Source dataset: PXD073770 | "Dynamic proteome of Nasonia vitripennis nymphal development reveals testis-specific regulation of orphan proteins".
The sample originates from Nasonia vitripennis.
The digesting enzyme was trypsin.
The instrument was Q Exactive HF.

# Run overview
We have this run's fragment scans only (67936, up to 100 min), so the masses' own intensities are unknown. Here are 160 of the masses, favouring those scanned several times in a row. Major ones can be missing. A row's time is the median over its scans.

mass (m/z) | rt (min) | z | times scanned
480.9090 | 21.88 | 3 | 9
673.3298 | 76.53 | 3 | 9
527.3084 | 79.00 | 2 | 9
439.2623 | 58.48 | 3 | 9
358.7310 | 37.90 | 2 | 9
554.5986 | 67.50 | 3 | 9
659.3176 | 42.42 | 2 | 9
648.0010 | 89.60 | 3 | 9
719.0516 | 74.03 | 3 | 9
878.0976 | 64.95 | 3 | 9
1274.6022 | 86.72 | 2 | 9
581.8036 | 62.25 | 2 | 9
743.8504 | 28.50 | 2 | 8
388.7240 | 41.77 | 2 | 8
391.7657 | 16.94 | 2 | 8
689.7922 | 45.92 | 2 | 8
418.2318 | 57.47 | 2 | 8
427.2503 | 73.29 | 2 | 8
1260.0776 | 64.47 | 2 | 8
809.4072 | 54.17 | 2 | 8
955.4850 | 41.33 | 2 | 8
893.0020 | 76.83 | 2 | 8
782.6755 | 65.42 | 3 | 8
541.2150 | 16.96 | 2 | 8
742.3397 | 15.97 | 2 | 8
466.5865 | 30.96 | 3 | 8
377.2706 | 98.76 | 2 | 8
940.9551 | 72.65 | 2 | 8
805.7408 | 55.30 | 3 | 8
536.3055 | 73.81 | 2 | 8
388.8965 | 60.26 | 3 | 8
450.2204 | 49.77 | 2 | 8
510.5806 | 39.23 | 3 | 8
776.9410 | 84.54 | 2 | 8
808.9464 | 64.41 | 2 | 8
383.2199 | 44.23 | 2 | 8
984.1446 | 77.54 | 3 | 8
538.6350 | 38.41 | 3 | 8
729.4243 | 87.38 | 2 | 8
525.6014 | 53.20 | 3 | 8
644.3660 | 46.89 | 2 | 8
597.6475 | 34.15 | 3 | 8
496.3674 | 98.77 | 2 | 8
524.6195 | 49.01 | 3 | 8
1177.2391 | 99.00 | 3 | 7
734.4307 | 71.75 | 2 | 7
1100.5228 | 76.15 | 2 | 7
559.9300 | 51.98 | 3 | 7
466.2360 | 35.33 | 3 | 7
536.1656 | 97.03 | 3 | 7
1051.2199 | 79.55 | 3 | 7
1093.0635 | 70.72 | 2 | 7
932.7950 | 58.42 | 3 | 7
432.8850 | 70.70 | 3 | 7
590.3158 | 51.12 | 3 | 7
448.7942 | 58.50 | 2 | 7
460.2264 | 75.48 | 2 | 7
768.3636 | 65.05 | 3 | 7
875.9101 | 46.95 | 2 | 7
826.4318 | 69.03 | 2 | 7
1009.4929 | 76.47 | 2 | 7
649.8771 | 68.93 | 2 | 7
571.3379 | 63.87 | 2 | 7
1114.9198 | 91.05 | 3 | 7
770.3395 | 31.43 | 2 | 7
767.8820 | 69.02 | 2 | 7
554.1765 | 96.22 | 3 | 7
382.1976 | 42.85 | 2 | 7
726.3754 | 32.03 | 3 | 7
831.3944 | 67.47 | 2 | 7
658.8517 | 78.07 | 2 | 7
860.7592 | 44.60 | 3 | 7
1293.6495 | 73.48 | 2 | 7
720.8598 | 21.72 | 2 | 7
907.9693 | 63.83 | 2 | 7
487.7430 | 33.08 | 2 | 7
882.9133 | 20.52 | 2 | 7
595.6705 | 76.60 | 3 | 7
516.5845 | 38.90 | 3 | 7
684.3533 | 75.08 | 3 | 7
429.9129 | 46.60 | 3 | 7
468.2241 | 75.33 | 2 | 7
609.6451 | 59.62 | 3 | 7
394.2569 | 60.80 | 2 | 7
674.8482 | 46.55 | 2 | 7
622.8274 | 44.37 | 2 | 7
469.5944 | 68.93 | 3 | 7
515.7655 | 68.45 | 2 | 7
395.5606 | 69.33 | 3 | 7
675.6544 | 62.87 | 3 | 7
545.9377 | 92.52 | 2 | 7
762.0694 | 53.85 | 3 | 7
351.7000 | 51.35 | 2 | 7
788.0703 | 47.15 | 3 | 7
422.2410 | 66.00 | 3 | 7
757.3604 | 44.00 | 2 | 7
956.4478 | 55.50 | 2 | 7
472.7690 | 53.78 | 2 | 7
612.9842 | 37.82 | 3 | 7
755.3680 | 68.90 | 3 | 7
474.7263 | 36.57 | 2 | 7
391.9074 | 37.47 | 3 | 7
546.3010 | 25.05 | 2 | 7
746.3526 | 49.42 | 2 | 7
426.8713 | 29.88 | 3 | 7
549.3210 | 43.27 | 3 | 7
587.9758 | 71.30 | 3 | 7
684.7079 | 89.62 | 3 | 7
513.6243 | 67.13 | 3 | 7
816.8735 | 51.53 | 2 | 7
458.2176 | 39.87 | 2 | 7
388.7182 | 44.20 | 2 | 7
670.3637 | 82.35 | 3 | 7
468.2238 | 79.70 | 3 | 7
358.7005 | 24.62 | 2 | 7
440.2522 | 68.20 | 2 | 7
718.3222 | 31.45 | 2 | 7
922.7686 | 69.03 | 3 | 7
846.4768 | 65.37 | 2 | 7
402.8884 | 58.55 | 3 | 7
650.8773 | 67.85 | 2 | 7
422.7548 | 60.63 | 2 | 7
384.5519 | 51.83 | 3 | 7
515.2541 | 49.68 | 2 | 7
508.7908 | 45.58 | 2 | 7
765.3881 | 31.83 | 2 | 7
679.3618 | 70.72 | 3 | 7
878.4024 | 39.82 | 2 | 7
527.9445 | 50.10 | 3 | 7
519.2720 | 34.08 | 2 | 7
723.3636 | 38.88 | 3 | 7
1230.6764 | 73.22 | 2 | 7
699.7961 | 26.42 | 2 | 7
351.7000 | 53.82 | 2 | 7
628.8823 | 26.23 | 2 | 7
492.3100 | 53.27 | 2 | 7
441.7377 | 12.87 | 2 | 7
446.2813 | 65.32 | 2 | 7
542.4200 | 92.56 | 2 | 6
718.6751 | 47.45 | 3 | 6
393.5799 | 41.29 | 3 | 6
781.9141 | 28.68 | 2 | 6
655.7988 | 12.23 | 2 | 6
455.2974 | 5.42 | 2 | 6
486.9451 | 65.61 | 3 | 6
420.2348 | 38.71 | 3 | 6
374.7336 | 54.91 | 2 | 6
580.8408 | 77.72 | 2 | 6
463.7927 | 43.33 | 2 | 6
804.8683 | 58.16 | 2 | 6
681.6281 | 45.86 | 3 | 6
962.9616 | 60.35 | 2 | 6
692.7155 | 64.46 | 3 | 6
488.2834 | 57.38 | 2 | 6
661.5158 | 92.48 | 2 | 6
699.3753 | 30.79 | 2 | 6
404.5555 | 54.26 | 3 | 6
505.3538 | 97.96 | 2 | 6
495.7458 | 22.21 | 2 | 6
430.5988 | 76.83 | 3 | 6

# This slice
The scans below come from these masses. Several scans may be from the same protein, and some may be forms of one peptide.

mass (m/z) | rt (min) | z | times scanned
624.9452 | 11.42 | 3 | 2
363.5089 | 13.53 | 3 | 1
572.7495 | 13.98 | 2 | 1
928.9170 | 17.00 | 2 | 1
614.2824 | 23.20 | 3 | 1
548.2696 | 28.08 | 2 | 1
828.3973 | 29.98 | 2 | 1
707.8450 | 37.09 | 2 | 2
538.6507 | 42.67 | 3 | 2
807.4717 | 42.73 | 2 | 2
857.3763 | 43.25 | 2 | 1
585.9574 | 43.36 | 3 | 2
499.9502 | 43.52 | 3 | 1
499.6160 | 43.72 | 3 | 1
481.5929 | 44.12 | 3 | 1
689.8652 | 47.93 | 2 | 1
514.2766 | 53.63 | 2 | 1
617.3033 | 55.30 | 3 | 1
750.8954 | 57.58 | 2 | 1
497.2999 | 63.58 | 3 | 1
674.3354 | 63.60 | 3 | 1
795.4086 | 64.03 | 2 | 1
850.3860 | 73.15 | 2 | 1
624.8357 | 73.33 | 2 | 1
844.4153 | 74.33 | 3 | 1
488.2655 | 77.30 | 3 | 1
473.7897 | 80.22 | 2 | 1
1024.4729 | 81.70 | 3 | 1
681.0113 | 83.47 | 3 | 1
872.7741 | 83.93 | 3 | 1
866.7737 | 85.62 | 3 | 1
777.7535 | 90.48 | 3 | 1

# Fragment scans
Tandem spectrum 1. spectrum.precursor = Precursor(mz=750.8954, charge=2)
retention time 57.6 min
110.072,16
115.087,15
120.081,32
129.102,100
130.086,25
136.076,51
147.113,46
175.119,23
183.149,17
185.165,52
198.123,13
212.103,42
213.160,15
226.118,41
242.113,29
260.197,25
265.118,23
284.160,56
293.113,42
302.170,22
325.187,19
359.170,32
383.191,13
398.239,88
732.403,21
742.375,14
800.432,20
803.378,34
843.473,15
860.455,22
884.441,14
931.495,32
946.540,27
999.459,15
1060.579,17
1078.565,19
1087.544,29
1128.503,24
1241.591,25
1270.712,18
Fragment ions: 147.113: y1+, 260.197: y2+, 884.441: b7+, 999.459: b8+, 1128.503: b9+, 1241.591: b10+, 129.102: y1-H2O+, 130.086: y1-NH3+, 742.375: p-NH3++
First choice: RQWNLADDELLK [0.90]
From: 1,4-alpha-glucan branching enzyme (100118463, A0A7M7H6I2)
Probable second peptide in the scan: STLIDTAAIM[Oxidation]APPGK [z=2] - 302.170: b3+, 398.239: y4+, 800.432: y8+, 1087.544: y11+

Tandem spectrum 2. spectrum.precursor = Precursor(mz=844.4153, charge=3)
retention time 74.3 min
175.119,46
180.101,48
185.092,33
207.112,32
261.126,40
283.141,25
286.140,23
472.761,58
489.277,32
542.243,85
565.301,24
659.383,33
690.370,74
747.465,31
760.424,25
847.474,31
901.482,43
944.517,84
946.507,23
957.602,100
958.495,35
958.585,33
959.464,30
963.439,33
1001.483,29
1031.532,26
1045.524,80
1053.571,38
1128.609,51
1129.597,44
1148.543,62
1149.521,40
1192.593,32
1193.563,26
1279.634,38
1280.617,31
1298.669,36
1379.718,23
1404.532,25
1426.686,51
Fragment ions: 747.465: y7+, 957.602: y9+, 286.140: b3+
First choice: GLDPNFHC[Carbamidomethyl]QDTGETPLTLATTLK picked at isotope +2 [0.50]; FSVEATSKSSDLADEGHRWRPR [0.10]; GLDPN[Deamidated]FHC[Carbamidomethyl]QDTGETPLTLATTLK picked at isotope +1 [0.05]
From: SH3 and multiple ankyrin repeat domains protein 3 (A0A7M7Q5C8), if the peptide is right

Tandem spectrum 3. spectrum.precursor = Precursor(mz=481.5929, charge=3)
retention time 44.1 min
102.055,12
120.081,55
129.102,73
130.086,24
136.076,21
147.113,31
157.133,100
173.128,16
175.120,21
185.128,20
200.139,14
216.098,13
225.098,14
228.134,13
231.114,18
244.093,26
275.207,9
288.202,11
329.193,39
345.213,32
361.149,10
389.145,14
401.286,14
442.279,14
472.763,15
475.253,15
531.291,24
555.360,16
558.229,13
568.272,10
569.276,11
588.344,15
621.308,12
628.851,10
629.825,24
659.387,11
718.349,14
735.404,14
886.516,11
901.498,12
Fragment ions: 147.113: y1+, 345.213: y3+, 531.291: y4+, 659.387: y5+, 886.516: y7+, 629.825: y10++, 185.128: b2+, 129.102: y1-H2O+, 130.086: y1-NH3+, 621.308: y10-NH3++, 157.133: a2+, 102.055: immonium E
First choice: ALNEENIKWPTK [0.99]
From: Alpha-mannosidase (A0A7M7GDS8)

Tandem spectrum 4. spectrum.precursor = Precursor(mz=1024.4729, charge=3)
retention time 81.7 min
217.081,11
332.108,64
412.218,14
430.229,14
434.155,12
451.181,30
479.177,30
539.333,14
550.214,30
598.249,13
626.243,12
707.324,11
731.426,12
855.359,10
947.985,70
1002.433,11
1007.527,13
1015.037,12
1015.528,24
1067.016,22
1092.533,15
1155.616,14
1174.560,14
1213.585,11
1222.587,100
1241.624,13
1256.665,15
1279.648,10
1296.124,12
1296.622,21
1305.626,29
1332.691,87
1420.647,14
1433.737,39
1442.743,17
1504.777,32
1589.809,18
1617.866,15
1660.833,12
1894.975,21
Fragment ions: 1155.616: y10+, 1256.665: y11+, 1442.743: y12+, 1589.809: y13+, 1660.833: y14+, 1894.975: y16+, 947.985: y16++, 1092.533: y19++, 1222.587: y21++, 1296.124: y22++, 217.081: b2+, 332.108: b3+, 479.177: b4+, 626.243: b5+, 1213.585: y21-H2O++, 451.181: a4+, 598.249: a5+, 550.214: int PYSSD, 1296.622: y22++ M+1
First choice: TDDFFPYSSDPHAFWTGYFSSRPTLK picked at isotope +2 [0.90]
From: Alpha-mannosidase (A0A7M7GDS8)

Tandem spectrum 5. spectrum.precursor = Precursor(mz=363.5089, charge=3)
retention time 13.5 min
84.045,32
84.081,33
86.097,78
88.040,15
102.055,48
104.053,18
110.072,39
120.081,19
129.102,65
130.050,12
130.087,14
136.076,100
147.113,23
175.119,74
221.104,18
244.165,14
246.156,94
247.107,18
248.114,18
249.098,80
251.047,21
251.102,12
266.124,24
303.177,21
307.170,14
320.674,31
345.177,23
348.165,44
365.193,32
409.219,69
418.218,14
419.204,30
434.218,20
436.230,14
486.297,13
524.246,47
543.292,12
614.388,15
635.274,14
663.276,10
Fragment ions: 175.119: y1+, 246.156: y2+, 409.219: y3+, 524.246: y4+, 266.124: b2+, 365.193: b3+, 436.230: b4+, 635.274: y5-H2O+, 248.114: b2-H2O+, 249.098: b2-NH3+, 348.165: b3-NH3+, 418.218: b4-H2O+, 419.204: b4-NH3+, 663.276: b6-NH3+, 84.045: immonium E-H2O, 88.040: immonium D, 102.055: immonium E, 110.072: immonium H, 136.076: immonium Y
First choice: QHVAEDYAR [0.99]
From: Alpha-mannosidase (A0A7M7GDS8)

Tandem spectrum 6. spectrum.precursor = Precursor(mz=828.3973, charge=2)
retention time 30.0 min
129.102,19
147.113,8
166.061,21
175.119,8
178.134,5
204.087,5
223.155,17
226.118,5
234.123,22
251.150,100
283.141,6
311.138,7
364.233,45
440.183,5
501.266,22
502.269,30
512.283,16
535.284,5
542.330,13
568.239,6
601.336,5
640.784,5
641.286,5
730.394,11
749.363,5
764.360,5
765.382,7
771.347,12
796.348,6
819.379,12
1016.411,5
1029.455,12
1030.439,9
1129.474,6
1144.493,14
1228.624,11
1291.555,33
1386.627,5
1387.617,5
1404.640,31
Fragment ions: 147.113: y1+, 512.283: y4+, 1029.455: y9+, 1144.493: y10+, 1291.555: y11+, 1404.640: y12+, 771.347: y13++, 251.150: b2+, 364.233: b3+, 640.784: b11++, 129.102: y1-H2O+, 1386.627: y12-H2O+, 1387.617: y12-NH3+, 223.155: a2+, 819.379: p-NH3++, 641.286: b11++ M+1
First choice: LHIFDNNSSDHVEK picked at isotope +1 [0.99]
From: Deacetylase sirtuin-type domain-containing protein (A0A7M7J8K6)

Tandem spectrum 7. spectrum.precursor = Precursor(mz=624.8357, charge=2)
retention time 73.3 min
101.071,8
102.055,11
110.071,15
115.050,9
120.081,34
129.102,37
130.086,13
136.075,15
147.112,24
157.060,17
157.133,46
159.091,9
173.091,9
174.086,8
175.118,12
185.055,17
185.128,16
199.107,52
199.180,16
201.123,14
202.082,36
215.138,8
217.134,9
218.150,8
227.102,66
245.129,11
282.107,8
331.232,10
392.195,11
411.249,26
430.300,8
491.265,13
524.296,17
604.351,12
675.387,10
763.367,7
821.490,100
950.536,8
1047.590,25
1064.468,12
Fragment ions: 147.112: y1+, 218.150: y2+, 331.232: y3+, 430.300: y4+, 821.490: y7+, 411.249: y7++, 950.536: y8+, 1047.590: y9+, 524.296: y9++, 202.082: b2+, 129.102: y1-H2O+, 130.086: y1-NH3+, 201.123: y2-NH3+, 185.055: b2-NH3+, 282.107: b3-NH3+, 174.086: a2+, 157.133: int LA-CO, 185.128: int LA, 199.107: int PE-CO, 217.134: int PF-CO, 227.102: int PE, 245.129: int PF, 392.195: int PFF, 491.265: int PFFV, 604.351: int PFFVL, 675.387: int PFFVLA, 102.055: immonium E, 120.081: immonium F
First choice: SNPEPFFVLAK [0.99]
From: Deacetylase sirtuin-type domain-containing protein (A0A7M7J8K6)

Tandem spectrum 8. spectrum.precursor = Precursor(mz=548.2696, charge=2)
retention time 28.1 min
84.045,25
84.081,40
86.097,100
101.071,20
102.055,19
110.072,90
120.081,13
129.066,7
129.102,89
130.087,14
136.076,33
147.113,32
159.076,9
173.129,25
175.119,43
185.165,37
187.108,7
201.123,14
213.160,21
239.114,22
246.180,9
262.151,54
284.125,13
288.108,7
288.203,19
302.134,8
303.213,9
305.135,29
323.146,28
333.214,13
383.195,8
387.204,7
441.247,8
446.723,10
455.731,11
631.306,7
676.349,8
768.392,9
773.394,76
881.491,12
Fragment ions: 175.119: y1+, 262.151: y2+, 676.349: y5+, 773.394: y6+, 387.204: y6++, 455.731: y7++, 323.146: b3+, 446.723: y7-H2O++, 305.135: b3-H2O+, 84.045: immonium Q-NH3, 86.097: immonium L/I, 101.071: immonium Q, 110.072: immonium H
First choice: GQHPLWDSR [0.99]
From: 1,4-alpha-glucan branching enzyme (100118463, A0A7M7H6I2)

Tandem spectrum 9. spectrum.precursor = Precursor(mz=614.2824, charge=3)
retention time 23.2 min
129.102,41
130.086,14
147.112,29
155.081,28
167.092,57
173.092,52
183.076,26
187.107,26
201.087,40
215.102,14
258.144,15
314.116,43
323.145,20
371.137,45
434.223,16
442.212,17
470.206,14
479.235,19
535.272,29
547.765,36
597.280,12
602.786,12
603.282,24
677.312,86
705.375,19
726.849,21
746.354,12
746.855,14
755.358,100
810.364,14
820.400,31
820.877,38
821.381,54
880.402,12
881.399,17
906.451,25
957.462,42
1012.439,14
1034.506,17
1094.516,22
Fragment ions: 147.112: y1+, 434.223: y4+, 535.272: y5+, 705.375: y7+, 820.400: y8+, 957.462: y9+, 479.235: y9++, 1094.516: y10+, 547.765: y10++, 677.312: y12++, 726.849: y13++, 755.358: y14++, 820.877: y15++, 201.087: b2+, 129.102: y1-H2O+, 130.086: y1-NH3+, 258.144: y2-H2O+, 602.786: y11-H2O++, 603.282: y11-NH3++, 746.354: y14-H2O++, 183.076: b2-H2O+, 314.116: b3-H2O+, 371.137: b4-H2O+, 470.206: b5-H2O+, 173.092: a2+, 746.855: y14-H2O++ M+1, 821.381: y15++ M+1
First choice: EAMGVMQHHDAVTGTEK [0.99]
From: Alpha-mannosidase (A0A7M7GDS8)

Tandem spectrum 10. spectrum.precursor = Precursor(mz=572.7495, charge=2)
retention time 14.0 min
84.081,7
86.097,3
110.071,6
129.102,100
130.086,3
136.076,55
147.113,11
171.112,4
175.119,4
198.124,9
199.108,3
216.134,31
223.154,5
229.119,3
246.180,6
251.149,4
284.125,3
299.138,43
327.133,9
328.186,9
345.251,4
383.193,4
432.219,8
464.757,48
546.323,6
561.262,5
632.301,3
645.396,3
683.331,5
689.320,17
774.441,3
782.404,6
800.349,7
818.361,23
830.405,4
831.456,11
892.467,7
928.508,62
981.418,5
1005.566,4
Fragment ions: 147.113: y1+, 432.219: y4+, 561.262: y5+, 632.301: y6+, 689.320: y7+, 818.361: y8+, 981.418: y9+, 327.133: b2+, 129.102: y1-H2O+, 130.086: y1-NH3+, 800.349: y8-H2O+, 299.138: a2+, 84.081: immonium K-NH3, 136.076: immonium Y
First choice: YYEGAEGNNK [0.99]
From: Alpha-mannosidase (A0A7M7GDS8)
Probable second peptide in the scan: SKPGEVTQAVK [z=2] - 216.134: b2+, 246.180: y2+, 546.323: y5+, 645.396: y6+, 831.456: y8+, 928.508: y9+

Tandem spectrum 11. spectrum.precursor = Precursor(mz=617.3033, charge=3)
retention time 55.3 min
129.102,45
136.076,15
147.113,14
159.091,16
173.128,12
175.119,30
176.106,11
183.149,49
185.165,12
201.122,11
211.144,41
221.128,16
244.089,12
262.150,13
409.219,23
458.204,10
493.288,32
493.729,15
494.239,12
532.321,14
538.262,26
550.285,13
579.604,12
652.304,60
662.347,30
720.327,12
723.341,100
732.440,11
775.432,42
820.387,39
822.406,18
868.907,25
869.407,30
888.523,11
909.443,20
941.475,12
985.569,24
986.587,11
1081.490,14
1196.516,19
Fragment ions: 175.119: y1+, 262.150: y2+, 409.219: y3+, 538.262: y4+, 652.304: y5+, 723.341: y6+, 822.406: y7+, 909.443: y8+, 1081.490: y10+, 1196.516: y11+, 720.327: y13++, 820.387: y15++, 868.907: y16++, 579.604: y16+++, 211.144: b2+, 183.149: a2+, 173.128: int SL-CO, 201.122: int SL, 869.407: y16++ M+1
First choice: LPSLDKDGDSVANEFSR [0.99]
From: Gawky (A0A7M7PZ77)

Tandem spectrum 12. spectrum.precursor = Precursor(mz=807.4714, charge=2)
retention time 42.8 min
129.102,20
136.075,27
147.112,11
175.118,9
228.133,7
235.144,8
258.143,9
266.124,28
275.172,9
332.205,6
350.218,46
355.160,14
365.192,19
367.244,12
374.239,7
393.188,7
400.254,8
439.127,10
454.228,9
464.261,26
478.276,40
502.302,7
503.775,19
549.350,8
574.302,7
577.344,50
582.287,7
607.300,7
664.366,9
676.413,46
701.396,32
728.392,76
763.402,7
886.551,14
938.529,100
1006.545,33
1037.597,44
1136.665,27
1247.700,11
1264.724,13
Fragment ions: 147.112: y1+, 275.172: y2+, 374.239: y3+, 502.302: y4+, 728.392: y6+, 938.529: y8+, 1037.597: y9+, 1136.665: y10+, 1264.724: y11+, 701.396: y12++, 350.218: b3+, 478.276: b4+, 577.344: b5+, 676.413: b6+, 886.551: b8+, 129.102: y1-H2O+, 258.143: y2-NH3+, 1247.700: y11-NH3+, 332.205: b3-H2O+, 549.350: a5+, 228.133: int QV, 266.124: int HQ, 355.160: int PEQ, 365.192: int VHQ, 454.228: int PEQV, 464.261: int VHQV, 582.287: int PEQVQ, 664.366: int PIPEQV
First choice: IVHQVVPIPEQVQK [0.99]
From: Alpha-mannosidase (A0A7M7GDS8)

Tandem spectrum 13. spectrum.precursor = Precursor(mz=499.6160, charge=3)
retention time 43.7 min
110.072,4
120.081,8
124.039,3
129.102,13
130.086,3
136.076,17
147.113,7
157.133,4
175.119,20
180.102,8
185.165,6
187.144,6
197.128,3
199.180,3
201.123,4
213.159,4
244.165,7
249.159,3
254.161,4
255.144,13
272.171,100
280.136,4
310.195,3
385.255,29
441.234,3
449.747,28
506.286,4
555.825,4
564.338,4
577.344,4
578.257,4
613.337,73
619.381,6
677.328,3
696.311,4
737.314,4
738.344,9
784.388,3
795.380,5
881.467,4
Fragment ions: 175.119: y1+, 272.171: y2+, 254.161: b4++, 449.747: b7++, 506.286: b8++, 555.825: b9++, 613.337: b10++, 255.144: y2-NH3+, 881.467: b7-NH3+, 441.234: b7-NH3++, 185.165: int IV-CO, 213.159: int IV, 136.076: immonium Y
First choice: RRPPYIDIVDPR [0.99]
From: Gawky (A0A7M7PZ77)

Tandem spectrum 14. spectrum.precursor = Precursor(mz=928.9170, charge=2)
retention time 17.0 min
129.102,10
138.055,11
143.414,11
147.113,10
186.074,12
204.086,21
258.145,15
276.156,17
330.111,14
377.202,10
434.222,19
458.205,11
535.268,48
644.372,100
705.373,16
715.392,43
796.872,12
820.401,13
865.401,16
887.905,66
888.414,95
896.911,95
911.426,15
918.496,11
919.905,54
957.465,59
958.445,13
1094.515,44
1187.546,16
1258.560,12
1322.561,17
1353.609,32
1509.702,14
Compared with scan 9, the neutral mass is about 15.99 Da heavier. Shared peaks include scan 9's y1+, y4+, y5+, y7+, y8+, y9+ and y10+.
Fragment ions: 147.113: y1+, 276.156: y2+, 377.202: y3+, 434.222: y4+, 535.268: y5+, 705.373: y7+, 820.401: y8+, 957.465: y9+, 1094.515: y10+, 1353.609: y12+, 1509.702: y14+, 1322.561: b12+, 129.102: y1-H2O+, 258.145: y2-H2O+, 330.111: b3-H2O+, 1258.560: b12-CH4SO+, 896.911: p-CH4SO++, 919.905: p-H2O++
First choice: EAM[Oxidation]GVMQHHDAVTGTEK [0.99]
From: Alpha-mannosidase (A0A7M7GDS8)

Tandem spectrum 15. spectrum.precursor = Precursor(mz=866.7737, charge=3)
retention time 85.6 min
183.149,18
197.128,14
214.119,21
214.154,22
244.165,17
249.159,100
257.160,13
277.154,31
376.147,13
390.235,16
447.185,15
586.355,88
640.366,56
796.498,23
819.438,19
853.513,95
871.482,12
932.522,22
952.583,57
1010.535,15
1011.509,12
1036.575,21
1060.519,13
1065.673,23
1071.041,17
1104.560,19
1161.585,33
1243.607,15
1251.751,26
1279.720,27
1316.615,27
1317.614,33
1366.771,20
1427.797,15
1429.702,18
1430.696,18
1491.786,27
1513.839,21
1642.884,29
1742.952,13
Fragment ions: 390.235: y3+, 586.355: y5+, 796.498: y7+, 853.513: y8+, 952.583: y9+, 1065.673: y10+, 1251.751: y11+, 1366.771: y12+, 1513.839: y13+, 1642.884: y14+, 871.482: y15++, 1010.535: y17++, 1104.560: y19++, 1161.585: y20++, 277.154: b2+, 249.159: a2+, 197.128: int PV
First choice: IYNGMDYVEFDWLVGPIPVKDK [0.99]
From: Alpha-mannosidase (A0A7M7GDS8)

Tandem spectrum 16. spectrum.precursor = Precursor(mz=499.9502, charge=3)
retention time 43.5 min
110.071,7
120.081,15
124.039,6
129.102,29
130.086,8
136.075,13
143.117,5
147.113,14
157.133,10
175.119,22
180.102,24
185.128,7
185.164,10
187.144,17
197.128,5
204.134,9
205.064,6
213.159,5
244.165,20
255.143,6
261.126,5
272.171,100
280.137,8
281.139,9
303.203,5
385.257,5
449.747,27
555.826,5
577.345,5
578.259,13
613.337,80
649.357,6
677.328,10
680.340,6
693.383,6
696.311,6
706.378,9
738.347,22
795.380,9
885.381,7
Fragment ions: 175.119: y1+, 272.171: y2+, 449.747: b7++, 555.826: b9++, 613.337: b10++, 255.143: y2-NH3+, 185.164: int IV-CO, 213.159: int IV, 136.075: immonium Y
First choice: RRPPYIDIVDPR picked at isotope +1 [0.80]
From: Gawky (A0A7M7PZ77), if the peptide is right

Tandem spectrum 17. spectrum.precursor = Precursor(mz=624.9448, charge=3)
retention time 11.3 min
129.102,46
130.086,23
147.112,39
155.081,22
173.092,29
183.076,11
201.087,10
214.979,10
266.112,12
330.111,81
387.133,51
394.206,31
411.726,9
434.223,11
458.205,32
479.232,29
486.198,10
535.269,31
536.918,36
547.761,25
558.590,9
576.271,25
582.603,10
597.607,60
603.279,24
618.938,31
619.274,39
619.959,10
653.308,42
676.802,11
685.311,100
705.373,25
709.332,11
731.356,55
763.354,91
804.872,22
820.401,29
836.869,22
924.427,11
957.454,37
Compared with scan 14, the neutral mass is about 15.99 Da heavier. Recurring here: that scan's y1+, y4+, y5+, y7+, y8+ and y9+.
Fragment ions: 147.112: y1+, 434.223: y4+, 535.269: y5+, 705.373: y7+, 820.401: y8+, 957.454: y9+, 479.232: y9++, 547.761: y10++, 685.311: y12++, 763.354: y14++, 836.869: y15++, 201.087: b2+, 129.102: y1-H2O+, 130.086: y1-NH3+, 603.279: y11-NH3++, 653.308: y12-CH4SO++, 676.802: y12-NH3++, 731.356: y14-CH4SO++, 804.872: y15-CH4SO++, 183.076: b2-H2O+, 330.111: b3-H2O+, 387.133: b4-H2O+, 486.198: b5-H2O+, 173.092: a2+, 618.938: p-H2O+++, 619.274: p-NH3+++
First choice: EAM[Oxidation]GVM[Oxidation]QHHDAVTGTEK [0.99]
From: Alpha-mannosidase (A0A7M7GDS8)

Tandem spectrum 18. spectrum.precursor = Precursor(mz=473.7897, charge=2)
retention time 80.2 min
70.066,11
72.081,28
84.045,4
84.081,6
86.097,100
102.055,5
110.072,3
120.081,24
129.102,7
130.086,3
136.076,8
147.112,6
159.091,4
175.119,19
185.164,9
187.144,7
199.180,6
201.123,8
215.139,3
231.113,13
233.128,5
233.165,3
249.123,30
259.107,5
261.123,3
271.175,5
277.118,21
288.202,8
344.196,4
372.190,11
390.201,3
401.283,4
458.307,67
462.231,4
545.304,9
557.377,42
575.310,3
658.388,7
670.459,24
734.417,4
Fragment ions: 175.119: y1+, 288.202: y2+, 401.283: y3+, 458.307: y4+, 557.377: y5+, 670.459: y6+, 277.118: b2+, 390.201: b3+, 271.175: y2-NH3+, 259.107: b2-H2O+, 372.190: b3-H2O+, 102.055: a1+, 249.123: a2+, 72.081: immonium V, 84.045: immonium E-H2O, 86.097: immonium L/I, 120.081: immonium F
First choice: EFLVGLLR [0.99]
From: Glycine N-methyltransferase (A0A7M7G6U1)

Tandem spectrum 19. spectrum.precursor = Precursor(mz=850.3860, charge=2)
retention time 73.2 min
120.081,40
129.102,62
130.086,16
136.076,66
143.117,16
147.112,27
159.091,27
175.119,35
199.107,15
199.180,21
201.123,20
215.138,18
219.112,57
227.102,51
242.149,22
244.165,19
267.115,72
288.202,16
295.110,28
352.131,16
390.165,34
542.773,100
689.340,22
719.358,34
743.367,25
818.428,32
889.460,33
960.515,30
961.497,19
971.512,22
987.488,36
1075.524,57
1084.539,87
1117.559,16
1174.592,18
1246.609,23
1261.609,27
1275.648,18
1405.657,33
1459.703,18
Fragment ions: 147.112: y1+, 719.358: y6+, 818.428: y7+, 889.460: y8+, 1075.524: y10+, 1261.609: y11+, 1405.657: y13+, 295.110: b2+, 352.131: b3+, 129.102: y1-H2O+, 130.086: y1-NH3+, 267.115: a2+, 242.149: int AAV, 136.076: immonium Y, 159.091: immonium W
First choice: YMGSWDAAVNSLEEK [0.99]
From: 1,4-alpha-glucan branching enzyme (100118463, A0A7M7H6I2)

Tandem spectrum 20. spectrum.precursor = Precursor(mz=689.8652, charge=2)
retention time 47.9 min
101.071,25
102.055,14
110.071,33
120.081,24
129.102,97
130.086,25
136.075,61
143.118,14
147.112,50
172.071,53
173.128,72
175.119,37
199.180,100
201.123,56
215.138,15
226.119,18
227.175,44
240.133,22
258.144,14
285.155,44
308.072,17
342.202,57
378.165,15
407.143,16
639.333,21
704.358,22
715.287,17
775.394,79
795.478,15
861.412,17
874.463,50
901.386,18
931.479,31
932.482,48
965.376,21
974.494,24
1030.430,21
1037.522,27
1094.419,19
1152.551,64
Fragment ions: 147.112: y1+, 704.358: y6+, 775.394: y7+, 874.463: y8+, 1037.522: y9+, 1152.551: y10+, 227.175: b2+, 342.202: b3+, 129.102: y1-H2O+, 130.086: y1-NH3+, 258.144: y2-H2O+, 199.180: a2+, 285.155: int VAN, 378.165: int DYV, 101.071: immonium Q, 102.055: immonium E, 136.075: immonium Y
First choice: LLDYVANSQVEK [0.99]
From: SH3 and multiple ankyrin repeat domains protein 3 (A0A7M7Q5C8)

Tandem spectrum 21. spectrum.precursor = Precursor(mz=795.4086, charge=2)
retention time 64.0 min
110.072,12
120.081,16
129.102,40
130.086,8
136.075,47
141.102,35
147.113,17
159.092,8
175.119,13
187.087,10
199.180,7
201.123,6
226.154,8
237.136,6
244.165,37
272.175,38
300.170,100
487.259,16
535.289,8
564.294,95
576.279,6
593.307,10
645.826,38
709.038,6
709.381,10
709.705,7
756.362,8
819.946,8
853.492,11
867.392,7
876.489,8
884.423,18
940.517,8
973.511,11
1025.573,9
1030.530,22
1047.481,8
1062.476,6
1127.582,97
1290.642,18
Fragment ions: 147.113: y1+, 244.165: y2+, 535.289: y4+, 973.511: y8+, 487.259: y8++, 1030.530: y9+, 1127.582: y10+, 564.294: y10++, 1290.642: y11+, 645.826: y11++, 300.170: b2+, 129.102: y1-H2O+, 130.086: y1-NH3+, 226.154: y2-H2O+, 272.175: a2+, 593.307: int PGPQNV, 136.075: immonium Y, 159.092: immonium W
First choice: IWYPGPQNVYQPK [0.99]
From: 1,4-alpha-glucan branching enzyme (100118463, A0A7M7H6I2)

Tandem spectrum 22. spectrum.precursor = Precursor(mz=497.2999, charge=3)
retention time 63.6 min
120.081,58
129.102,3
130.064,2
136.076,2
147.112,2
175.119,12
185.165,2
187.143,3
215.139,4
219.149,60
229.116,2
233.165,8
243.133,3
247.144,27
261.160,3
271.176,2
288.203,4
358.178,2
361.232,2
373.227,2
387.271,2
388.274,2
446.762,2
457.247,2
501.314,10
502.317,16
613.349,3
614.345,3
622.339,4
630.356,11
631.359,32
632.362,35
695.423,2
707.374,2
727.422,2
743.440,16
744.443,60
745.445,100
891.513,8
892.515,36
Fragment ions: no ion series assigned
First choice: no confident match

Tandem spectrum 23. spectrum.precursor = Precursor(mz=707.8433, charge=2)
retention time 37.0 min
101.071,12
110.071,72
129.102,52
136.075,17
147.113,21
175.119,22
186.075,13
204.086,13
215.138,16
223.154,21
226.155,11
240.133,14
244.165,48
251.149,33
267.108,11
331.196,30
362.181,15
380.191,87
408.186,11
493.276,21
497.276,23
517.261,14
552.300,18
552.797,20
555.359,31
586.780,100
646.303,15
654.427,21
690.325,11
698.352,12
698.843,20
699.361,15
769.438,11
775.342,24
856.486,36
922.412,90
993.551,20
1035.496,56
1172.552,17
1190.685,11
Fragment ions: 147.113: y1+, 244.165: y2+, 331.196: y3+, 517.261: y5+, 646.303: y6+, 775.342: y7+, 922.412: y8+, 1035.496: y9+, 1172.552: y10+, 586.780: y10++, 380.191: b3+, 493.276: b4+, 129.102: y1-H2O+, 226.155: y2-H2O+, 362.181: b3-H2O+, 215.138: a2+, 698.843: p-H2O++, 223.154: int HL-CO, 251.149: int HL, 267.108: int EH, 110.071: immonium H
First choice: LEHLFEEGESPK [0.99]
From: Alpha-mannosidase (A0A7M7GDS8)

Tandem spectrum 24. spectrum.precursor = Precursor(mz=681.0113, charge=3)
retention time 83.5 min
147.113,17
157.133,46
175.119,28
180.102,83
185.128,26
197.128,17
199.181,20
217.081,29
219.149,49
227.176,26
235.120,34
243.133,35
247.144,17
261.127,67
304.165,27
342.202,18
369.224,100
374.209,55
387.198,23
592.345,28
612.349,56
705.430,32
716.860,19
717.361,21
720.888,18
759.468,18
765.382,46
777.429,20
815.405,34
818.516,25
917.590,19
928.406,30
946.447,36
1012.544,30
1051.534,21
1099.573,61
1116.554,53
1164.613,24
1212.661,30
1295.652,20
Fragment ions: 147.113: y1+, 1051.534: y9+, 1164.613: y10+, 1295.652: y11+, 716.860: y12++, 765.382: y13++, 185.128: b2+, 157.133: a2+, 717.361: y12++ M+1
First choice: LAYYPHMLGEFTELLDK picked at isotope +1 [0.90]
From: Glycine N-methyltransferase (A0A7M7G6U1)

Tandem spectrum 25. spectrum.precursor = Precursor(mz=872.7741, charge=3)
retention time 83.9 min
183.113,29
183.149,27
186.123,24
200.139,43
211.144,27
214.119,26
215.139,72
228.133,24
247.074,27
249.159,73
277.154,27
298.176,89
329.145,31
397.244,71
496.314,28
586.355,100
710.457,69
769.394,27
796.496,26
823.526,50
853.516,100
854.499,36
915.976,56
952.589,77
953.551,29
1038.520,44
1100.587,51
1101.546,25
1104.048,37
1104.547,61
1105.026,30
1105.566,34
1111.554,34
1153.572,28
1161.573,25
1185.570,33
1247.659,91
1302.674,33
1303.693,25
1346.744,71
Fragment ions: 586.355: y5+, 796.496: y7+, 853.516: y8+, 952.589: y9+, 277.154: b2+, 1104.048: y19-NH3++, 249.159: a2+, 1104.547: y19-NH3++ M+1
First choice: IYNGM[Oxidation]DYVEFDWLVGPIPVKDK picked at isotope +2 [0.40]; IYNGMDYVEFDW[Oxidation]LVGPIPVKDK picked at isotope +2 [0.10]; IYN[Deamidated]GM[Oxidation]DYVEFDWLVGPIPVKDK picked at isotope +1 [0.05]
From: Alpha-mannosidase (A0A7M7GDS8), if the peptide is right

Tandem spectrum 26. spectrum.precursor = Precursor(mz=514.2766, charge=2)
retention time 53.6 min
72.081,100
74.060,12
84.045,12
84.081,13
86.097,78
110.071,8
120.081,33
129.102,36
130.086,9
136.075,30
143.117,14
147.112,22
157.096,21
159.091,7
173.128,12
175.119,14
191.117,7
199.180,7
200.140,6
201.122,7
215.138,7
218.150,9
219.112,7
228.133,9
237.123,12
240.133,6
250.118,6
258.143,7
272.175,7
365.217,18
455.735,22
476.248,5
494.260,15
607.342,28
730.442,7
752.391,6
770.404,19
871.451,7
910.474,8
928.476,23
Fragment ions: 147.112: y1+, 218.150: y2+, 365.217: y3+, 494.260: y4+, 607.342: y5+, 770.404: y6+, 871.451: y7+, 928.476: y8+, 157.096: b2+, 258.143: b3+, 130.086: y1-NH3+, 200.140: y2-H2O+, 201.122: y2-NH3+, 476.248: y4-H2O+, 752.391: y6-H2O+, 455.735: y8-H2O++, 240.133: b3-H2O+, 129.102: a2+, 191.117: int FA-CO, 219.112: int FA, 72.081: immonium V, 74.060: immonium T, 84.045: immonium E-H2O, 84.081: immonium K-NH3, 86.097: immonium L/I, 120.081: immonium F, 136.075: immonium Y
First choice: VGTYLEFAK [0.99]
From: 1,4-alpha-glucan branching enzyme (100118463, A0A7M7H6I2)

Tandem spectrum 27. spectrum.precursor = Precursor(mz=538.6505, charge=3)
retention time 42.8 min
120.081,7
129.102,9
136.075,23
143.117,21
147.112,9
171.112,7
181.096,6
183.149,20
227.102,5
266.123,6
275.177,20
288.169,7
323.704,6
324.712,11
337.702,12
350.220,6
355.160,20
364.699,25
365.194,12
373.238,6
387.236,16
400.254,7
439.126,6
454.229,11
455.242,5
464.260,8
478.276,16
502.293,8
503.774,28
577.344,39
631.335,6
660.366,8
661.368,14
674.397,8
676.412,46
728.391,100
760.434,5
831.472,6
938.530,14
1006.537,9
The same neutral mass as scan 12, at another charge and at about the same time. Shared peaks include scan 12's b3+, b4+, b5+, b6+, y1+, y4+, y6+ and y8+.
Fragment ions: 147.112: y1+, 502.293: y4+, 631.335: y5+, 728.391: y6+, 364.699: y6++, 938.530: y8+, 350.220: b3+, 478.276: b4+, 577.344: b5+, 676.412: b6+, 387.236: b7++, 129.102: y1-H2O+, 227.102: int PE, 266.123: int HQ, 355.160: int PEQ, 365.194: int VHQ, 454.229: int PEQV, 464.260: int VHQV
First choice: IVHQVVPIPEQVQK [0.99]
From: Alpha-mannosidase (A0A7M7GDS8)

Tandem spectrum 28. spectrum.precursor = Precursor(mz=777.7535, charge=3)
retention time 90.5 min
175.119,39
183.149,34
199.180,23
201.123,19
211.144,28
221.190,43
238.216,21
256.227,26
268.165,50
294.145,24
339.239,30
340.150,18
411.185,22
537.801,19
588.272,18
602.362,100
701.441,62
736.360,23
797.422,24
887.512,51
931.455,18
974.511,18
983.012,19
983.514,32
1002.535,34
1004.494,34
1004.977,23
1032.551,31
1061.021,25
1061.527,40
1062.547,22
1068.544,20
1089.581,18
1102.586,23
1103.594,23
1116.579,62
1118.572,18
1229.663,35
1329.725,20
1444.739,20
Fragment ions: 175.119: y1+, 602.362: y5+, 887.512: y7+, 1002.535: y8+, 1116.579: y9+, 1229.663: y10+, 797.422: y13++, 983.012: y16++, 1032.551: y17++, 268.165: b3+, 1102.586: b10+, 1329.725: b12+, 1444.739: b13+, 974.511: y16-NH3++, 183.149: int PL-CO, 211.144: int PL, 983.514: y16++ M+1, 1103.594: b10+ M+1
First choice: GPLVEEIHQVINDWVSQVIR [0.99]
From: Alpha-mannosidase (A0A7M7GDS8)

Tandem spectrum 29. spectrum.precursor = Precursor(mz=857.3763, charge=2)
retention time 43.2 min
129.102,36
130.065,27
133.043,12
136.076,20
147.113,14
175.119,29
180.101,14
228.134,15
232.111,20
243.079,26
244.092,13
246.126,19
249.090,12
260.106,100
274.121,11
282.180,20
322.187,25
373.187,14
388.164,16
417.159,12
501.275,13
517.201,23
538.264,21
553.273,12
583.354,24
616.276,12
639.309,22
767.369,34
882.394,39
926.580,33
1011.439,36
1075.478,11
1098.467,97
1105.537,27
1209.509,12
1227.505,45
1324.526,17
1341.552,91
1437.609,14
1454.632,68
Fragment ions: 175.119: y1+, 322.187: y2+, 538.264: y4+, 639.309: y5+, 767.369: y6+, 882.394: y7+, 1011.439: y8+, 1098.467: y9+, 1227.505: y10+, 1341.552: y11+, 1454.632: y12+, 260.106: b2+, 373.187: b3+, 616.276: b5+, 1209.509: y10-H2O+, 1324.526: y11-NH3+, 1437.609: y12-NH3+, 232.111: a2+, 228.134: int LN, 244.092: int NE, 246.126: int C[Carbamidomethyl]L-CO, 274.121: int C[Carbamidomethyl]L, 388.164: int C[Carbamidomethyl]LN, 133.043: immonium C(cam)
First choice: VC[Carbamidomethyl]LNESEDQTSEFR [0.99]
From: Glycine N-methyltransferase (A0A7M7G6U1)

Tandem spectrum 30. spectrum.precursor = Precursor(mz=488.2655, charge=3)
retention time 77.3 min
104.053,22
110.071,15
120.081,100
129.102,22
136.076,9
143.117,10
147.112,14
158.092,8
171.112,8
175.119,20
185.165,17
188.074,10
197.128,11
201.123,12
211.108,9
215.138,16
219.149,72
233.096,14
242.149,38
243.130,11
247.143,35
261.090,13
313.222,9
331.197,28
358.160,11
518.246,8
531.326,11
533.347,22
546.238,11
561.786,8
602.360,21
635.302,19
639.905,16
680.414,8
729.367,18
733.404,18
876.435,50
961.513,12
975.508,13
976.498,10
Fragment ions: 147.112: y1+, 331.197: y3+, 729.367: y6+, 876.435: y7+, 975.508: y8+, 561.786: y9++, 242.149: b3+, 129.102: y1-H2O+, 110.071: immonium H, 120.081: immonium F
First choice: AGLVFVFNFHPSK [0.99]
From: 1,4-alpha-glucan branching enzyme (100118463, A0A7M7H6I2)
Probable second peptide in the scan: MELEDLMADIKR [z=3] - 175.119: y1+, 261.090: b2+, 531.326: y4+, 602.360: y5+, 733.404: y6+, 961.513: y8+

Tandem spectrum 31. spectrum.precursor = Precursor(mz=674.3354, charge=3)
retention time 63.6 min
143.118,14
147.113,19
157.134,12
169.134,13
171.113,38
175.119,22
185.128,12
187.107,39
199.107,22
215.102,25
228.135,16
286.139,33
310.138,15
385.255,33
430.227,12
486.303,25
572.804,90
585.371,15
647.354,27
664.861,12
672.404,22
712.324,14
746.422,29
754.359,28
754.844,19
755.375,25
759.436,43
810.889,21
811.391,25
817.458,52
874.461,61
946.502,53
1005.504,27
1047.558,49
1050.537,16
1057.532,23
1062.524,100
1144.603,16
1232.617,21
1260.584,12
Fragment ions: 147.113: y1+, 810.889: y14++, 215.102: b2+, 286.139: b3+, 187.107: a2+, 811.391: y14++ M+1
First choice: DVALLGEC[Carbamidomethyl]DKGC[Carbamidomethyl]QLLAEK picked at isotope +2 [0.65]
From: Deacetylase sirtuin-type domain-containing protein (A0A7M7J8K6), if the peptide is right

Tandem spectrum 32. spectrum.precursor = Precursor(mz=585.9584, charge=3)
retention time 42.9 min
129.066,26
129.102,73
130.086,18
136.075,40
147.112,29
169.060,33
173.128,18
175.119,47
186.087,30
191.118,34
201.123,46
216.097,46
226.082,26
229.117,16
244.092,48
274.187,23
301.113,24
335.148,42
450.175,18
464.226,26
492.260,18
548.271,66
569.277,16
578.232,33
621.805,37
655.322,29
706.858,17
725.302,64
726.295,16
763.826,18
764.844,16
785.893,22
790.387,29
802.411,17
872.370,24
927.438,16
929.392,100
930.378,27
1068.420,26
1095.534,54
Fragment ions: 175.119: y1+, 274.187: y2+, 790.387: y6+, 927.438: y7+, 464.226: y7++, 1095.534: y9+, 548.271: y9++, 621.805: y10++, 706.858: y12++, 785.893: y14++, 186.087: b2+, 169.060: b2-NH3+, 226.082: b3-NH3+, 216.097: int GTG
First choice: GQGTGLFPAHC[Carbamidomethyl]VQEVR [0.99]
From: SH3 and multiple ankyrin repeat domains protein 3 (A0A7M7Q5C8)
Probable second peptide in the scan: NEGFFQDC[Carbamidomethyl]R [z=2] - 244.092: b2+, 301.113: b3+, 335.148: y2+, 450.175: y3+, 578.232: y4+, 725.302: y5+, 872.370: y6+, 929.392: y7+

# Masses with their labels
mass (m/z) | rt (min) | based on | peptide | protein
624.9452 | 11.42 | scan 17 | EAM[Oxidation]GVM[Oxidation]QHHDAVTGTEK | Alpha-mannosidase (A0A7M7GDS8)
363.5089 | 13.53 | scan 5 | QHVAEDYAR | Alpha-mannosidase (A0A7M7GDS8)
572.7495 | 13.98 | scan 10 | YYEGAEGNNK | Alpha-mannosidase (A0A7M7GDS8)
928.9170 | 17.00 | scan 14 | EAM[Oxidation]GVMQHHDAVTGTEK | Alpha-mannosidase (A0A7M7GDS8)
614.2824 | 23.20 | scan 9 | EAMGVMQHHDAVTGTEK | Alpha-mannosidase (A0A7M7GDS8)
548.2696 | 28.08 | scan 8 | GQHPLWDSR | 1,4-alpha-glucan branching enzyme (A0A7M7H6I2)
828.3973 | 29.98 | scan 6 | LHIFDNNSSDHVEK picked at isotope +1 | Deacetylase sirtuin-type domain-containing protein (A0A7M7J8K6)
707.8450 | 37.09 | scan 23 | LEHLFEEGESPK | Alpha-mannosidase (A0A7M7GDS8)
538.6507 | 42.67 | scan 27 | IVHQVVPIPEQVQK | Alpha-mannosidase (A0A7M7GDS8)
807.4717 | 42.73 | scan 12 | IVHQVVPIPEQVQK | Alpha-mannosidase (A0A7M7GDS8)
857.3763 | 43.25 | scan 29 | VC[Carbamidomethyl]LNESEDQTSEFR | Glycine N-methyltransferase (A0A7M7G6U1)
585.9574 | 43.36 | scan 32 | GQGTGLFPAHC[Carbamidomethyl]VQEVR | SH3 and multiple ankyrin repeat domains protein 3 (A0A7M7Q5C8)
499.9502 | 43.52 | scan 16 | RRPPYIDIVDPR picked at isotope +1 (uncertain) | Gawky (A0A7M7PZ77), if the peptide is right
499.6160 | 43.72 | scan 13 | RRPPYIDIVDPR | Gawky (A0A7M7PZ77)
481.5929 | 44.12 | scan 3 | ALNEENIKWPTK | Alpha-mannosidase (A0A7M7GDS8)
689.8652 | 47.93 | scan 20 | LLDYVANSQVEK | SH3 and multiple ankyrin repeat domains protein 3 (A0A7M7Q5C8)
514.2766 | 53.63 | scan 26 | VGTYLEFAK | 1,4-alpha-glucan branching enzyme (A0A7M7H6I2)
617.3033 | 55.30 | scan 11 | LPSLDKDGDSVANEFSR | Gawky (A0A7M7PZ77)
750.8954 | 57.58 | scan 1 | RQWNLADDELLK | 1,4-alpha-glucan branching enzyme (A0A7M7H6I2)
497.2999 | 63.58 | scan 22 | unlabelled | -
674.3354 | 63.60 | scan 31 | DVALLGEC[Carbamidomethyl]DKGC[Carbamidomethyl]QLLAEK picked at isotope +2 (uncertain) | Deacetylase sirtuin-type domain-containing protein (A0A7M7J8K6), if the peptide is right
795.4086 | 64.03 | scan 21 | IWYPGPQNVYQPK | 1,4-alpha-glucan branching enzyme (A0A7M7H6I2)
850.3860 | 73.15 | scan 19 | YMGSWDAAVNSLEEK | 1,4-alpha-glucan branching enzyme (A0A7M7H6I2)
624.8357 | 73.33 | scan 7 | SNPEPFFVLAK | Deacetylase sirtuin-type domain-containing protein (A0A7M7J8K6)
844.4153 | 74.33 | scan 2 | GLDPNFHC[Carbamidomethyl]QDTGETPLTLATTLK picked at isotope +2 (uncertain) | SH3 and multiple ankyrin repeat domains protein 3 (A0A7M7Q5C8), if the peptide is right
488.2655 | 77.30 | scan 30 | AGLVFVFNFHPSK | 1,4-alpha-glucan branching enzyme (A0A7M7H6I2)
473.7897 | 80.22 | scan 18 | EFLVGLLR | Glycine N-methyltransferase (A0A7M7G6U1)
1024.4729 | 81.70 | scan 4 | TDDFFPYSSDPHAFWTGYFSSRPTLK picked at isotope +2 | Alpha-mannosidase (A0A7M7GDS8)
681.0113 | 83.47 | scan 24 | LAYYPHMLGEFTELLDK picked at isotope +1 | Glycine N-methyltransferase (A0A7M7G6U1)
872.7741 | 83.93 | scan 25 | IYNGM[Oxidation]DYVEFDWLVGPIPVKDK picked at isotope +2 (only a guess) | Alpha-mannosidase (A0A7M7GDS8), if the peptide is right
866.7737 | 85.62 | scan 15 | IYNGMDYVEFDWLVGPIPVKDK | Alpha-mannosidase (A0A7M7GDS8)
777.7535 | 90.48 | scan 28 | GPLVEEIHQVINDWVSQVIR | Alpha-mannosidase (A0A7M7GDS8)

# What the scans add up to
- Scans 1, 8, 19, 21, 26 and 30: 6 peptides of 1,4-alpha-glucan branching enzyme (100118463, A0A7M7H6I2). These scans cover residues 170-182, 208-216, 312-320, 560-571, 574-588 and 614-626 of its 694 residues.
- Scans 3, 4, 5, 9, 10, 12, 14, 15, 17, 23, 27 and 28: 9 peptides of Alpha-mannosidase (A0A7M7GDS8). These scans cover residues 346-383, 416-441, 528-541, 625-634, 667-708 and 908-919 of its 1010 residues. Scan 25 may belong here too.
- Scans 6 and 7: 2 peptides of Deacetylase sirtuin-type domain-containing protein (A0A7M7J8K6). These scans cover residues 91-104 and 173-183 of its 434 residues. Scan 31 may belong here too.
- Scans 11 and 13: 2 peptides of Gawky (A0A7M7PZ77). These scans cover residues 1393-1404 and 1773-1789 of its 2204 residues. Scan 16 may belong here too.
- Scans 18, 24 and 29: 3 peptides of Glycine N-methyltransferase (A0A7M7G6U1). These scans cover residues 61-68 and 238-268 of its 302 residues.
- Scans 20 and 32: 2 peptides of SH3 and multiple ankyrin repeat domains protein 3 (A0A7M7Q5C8). These scans cover residues 160-171 and 748-763 of its 1644 residues. Scan 2 may belong here too.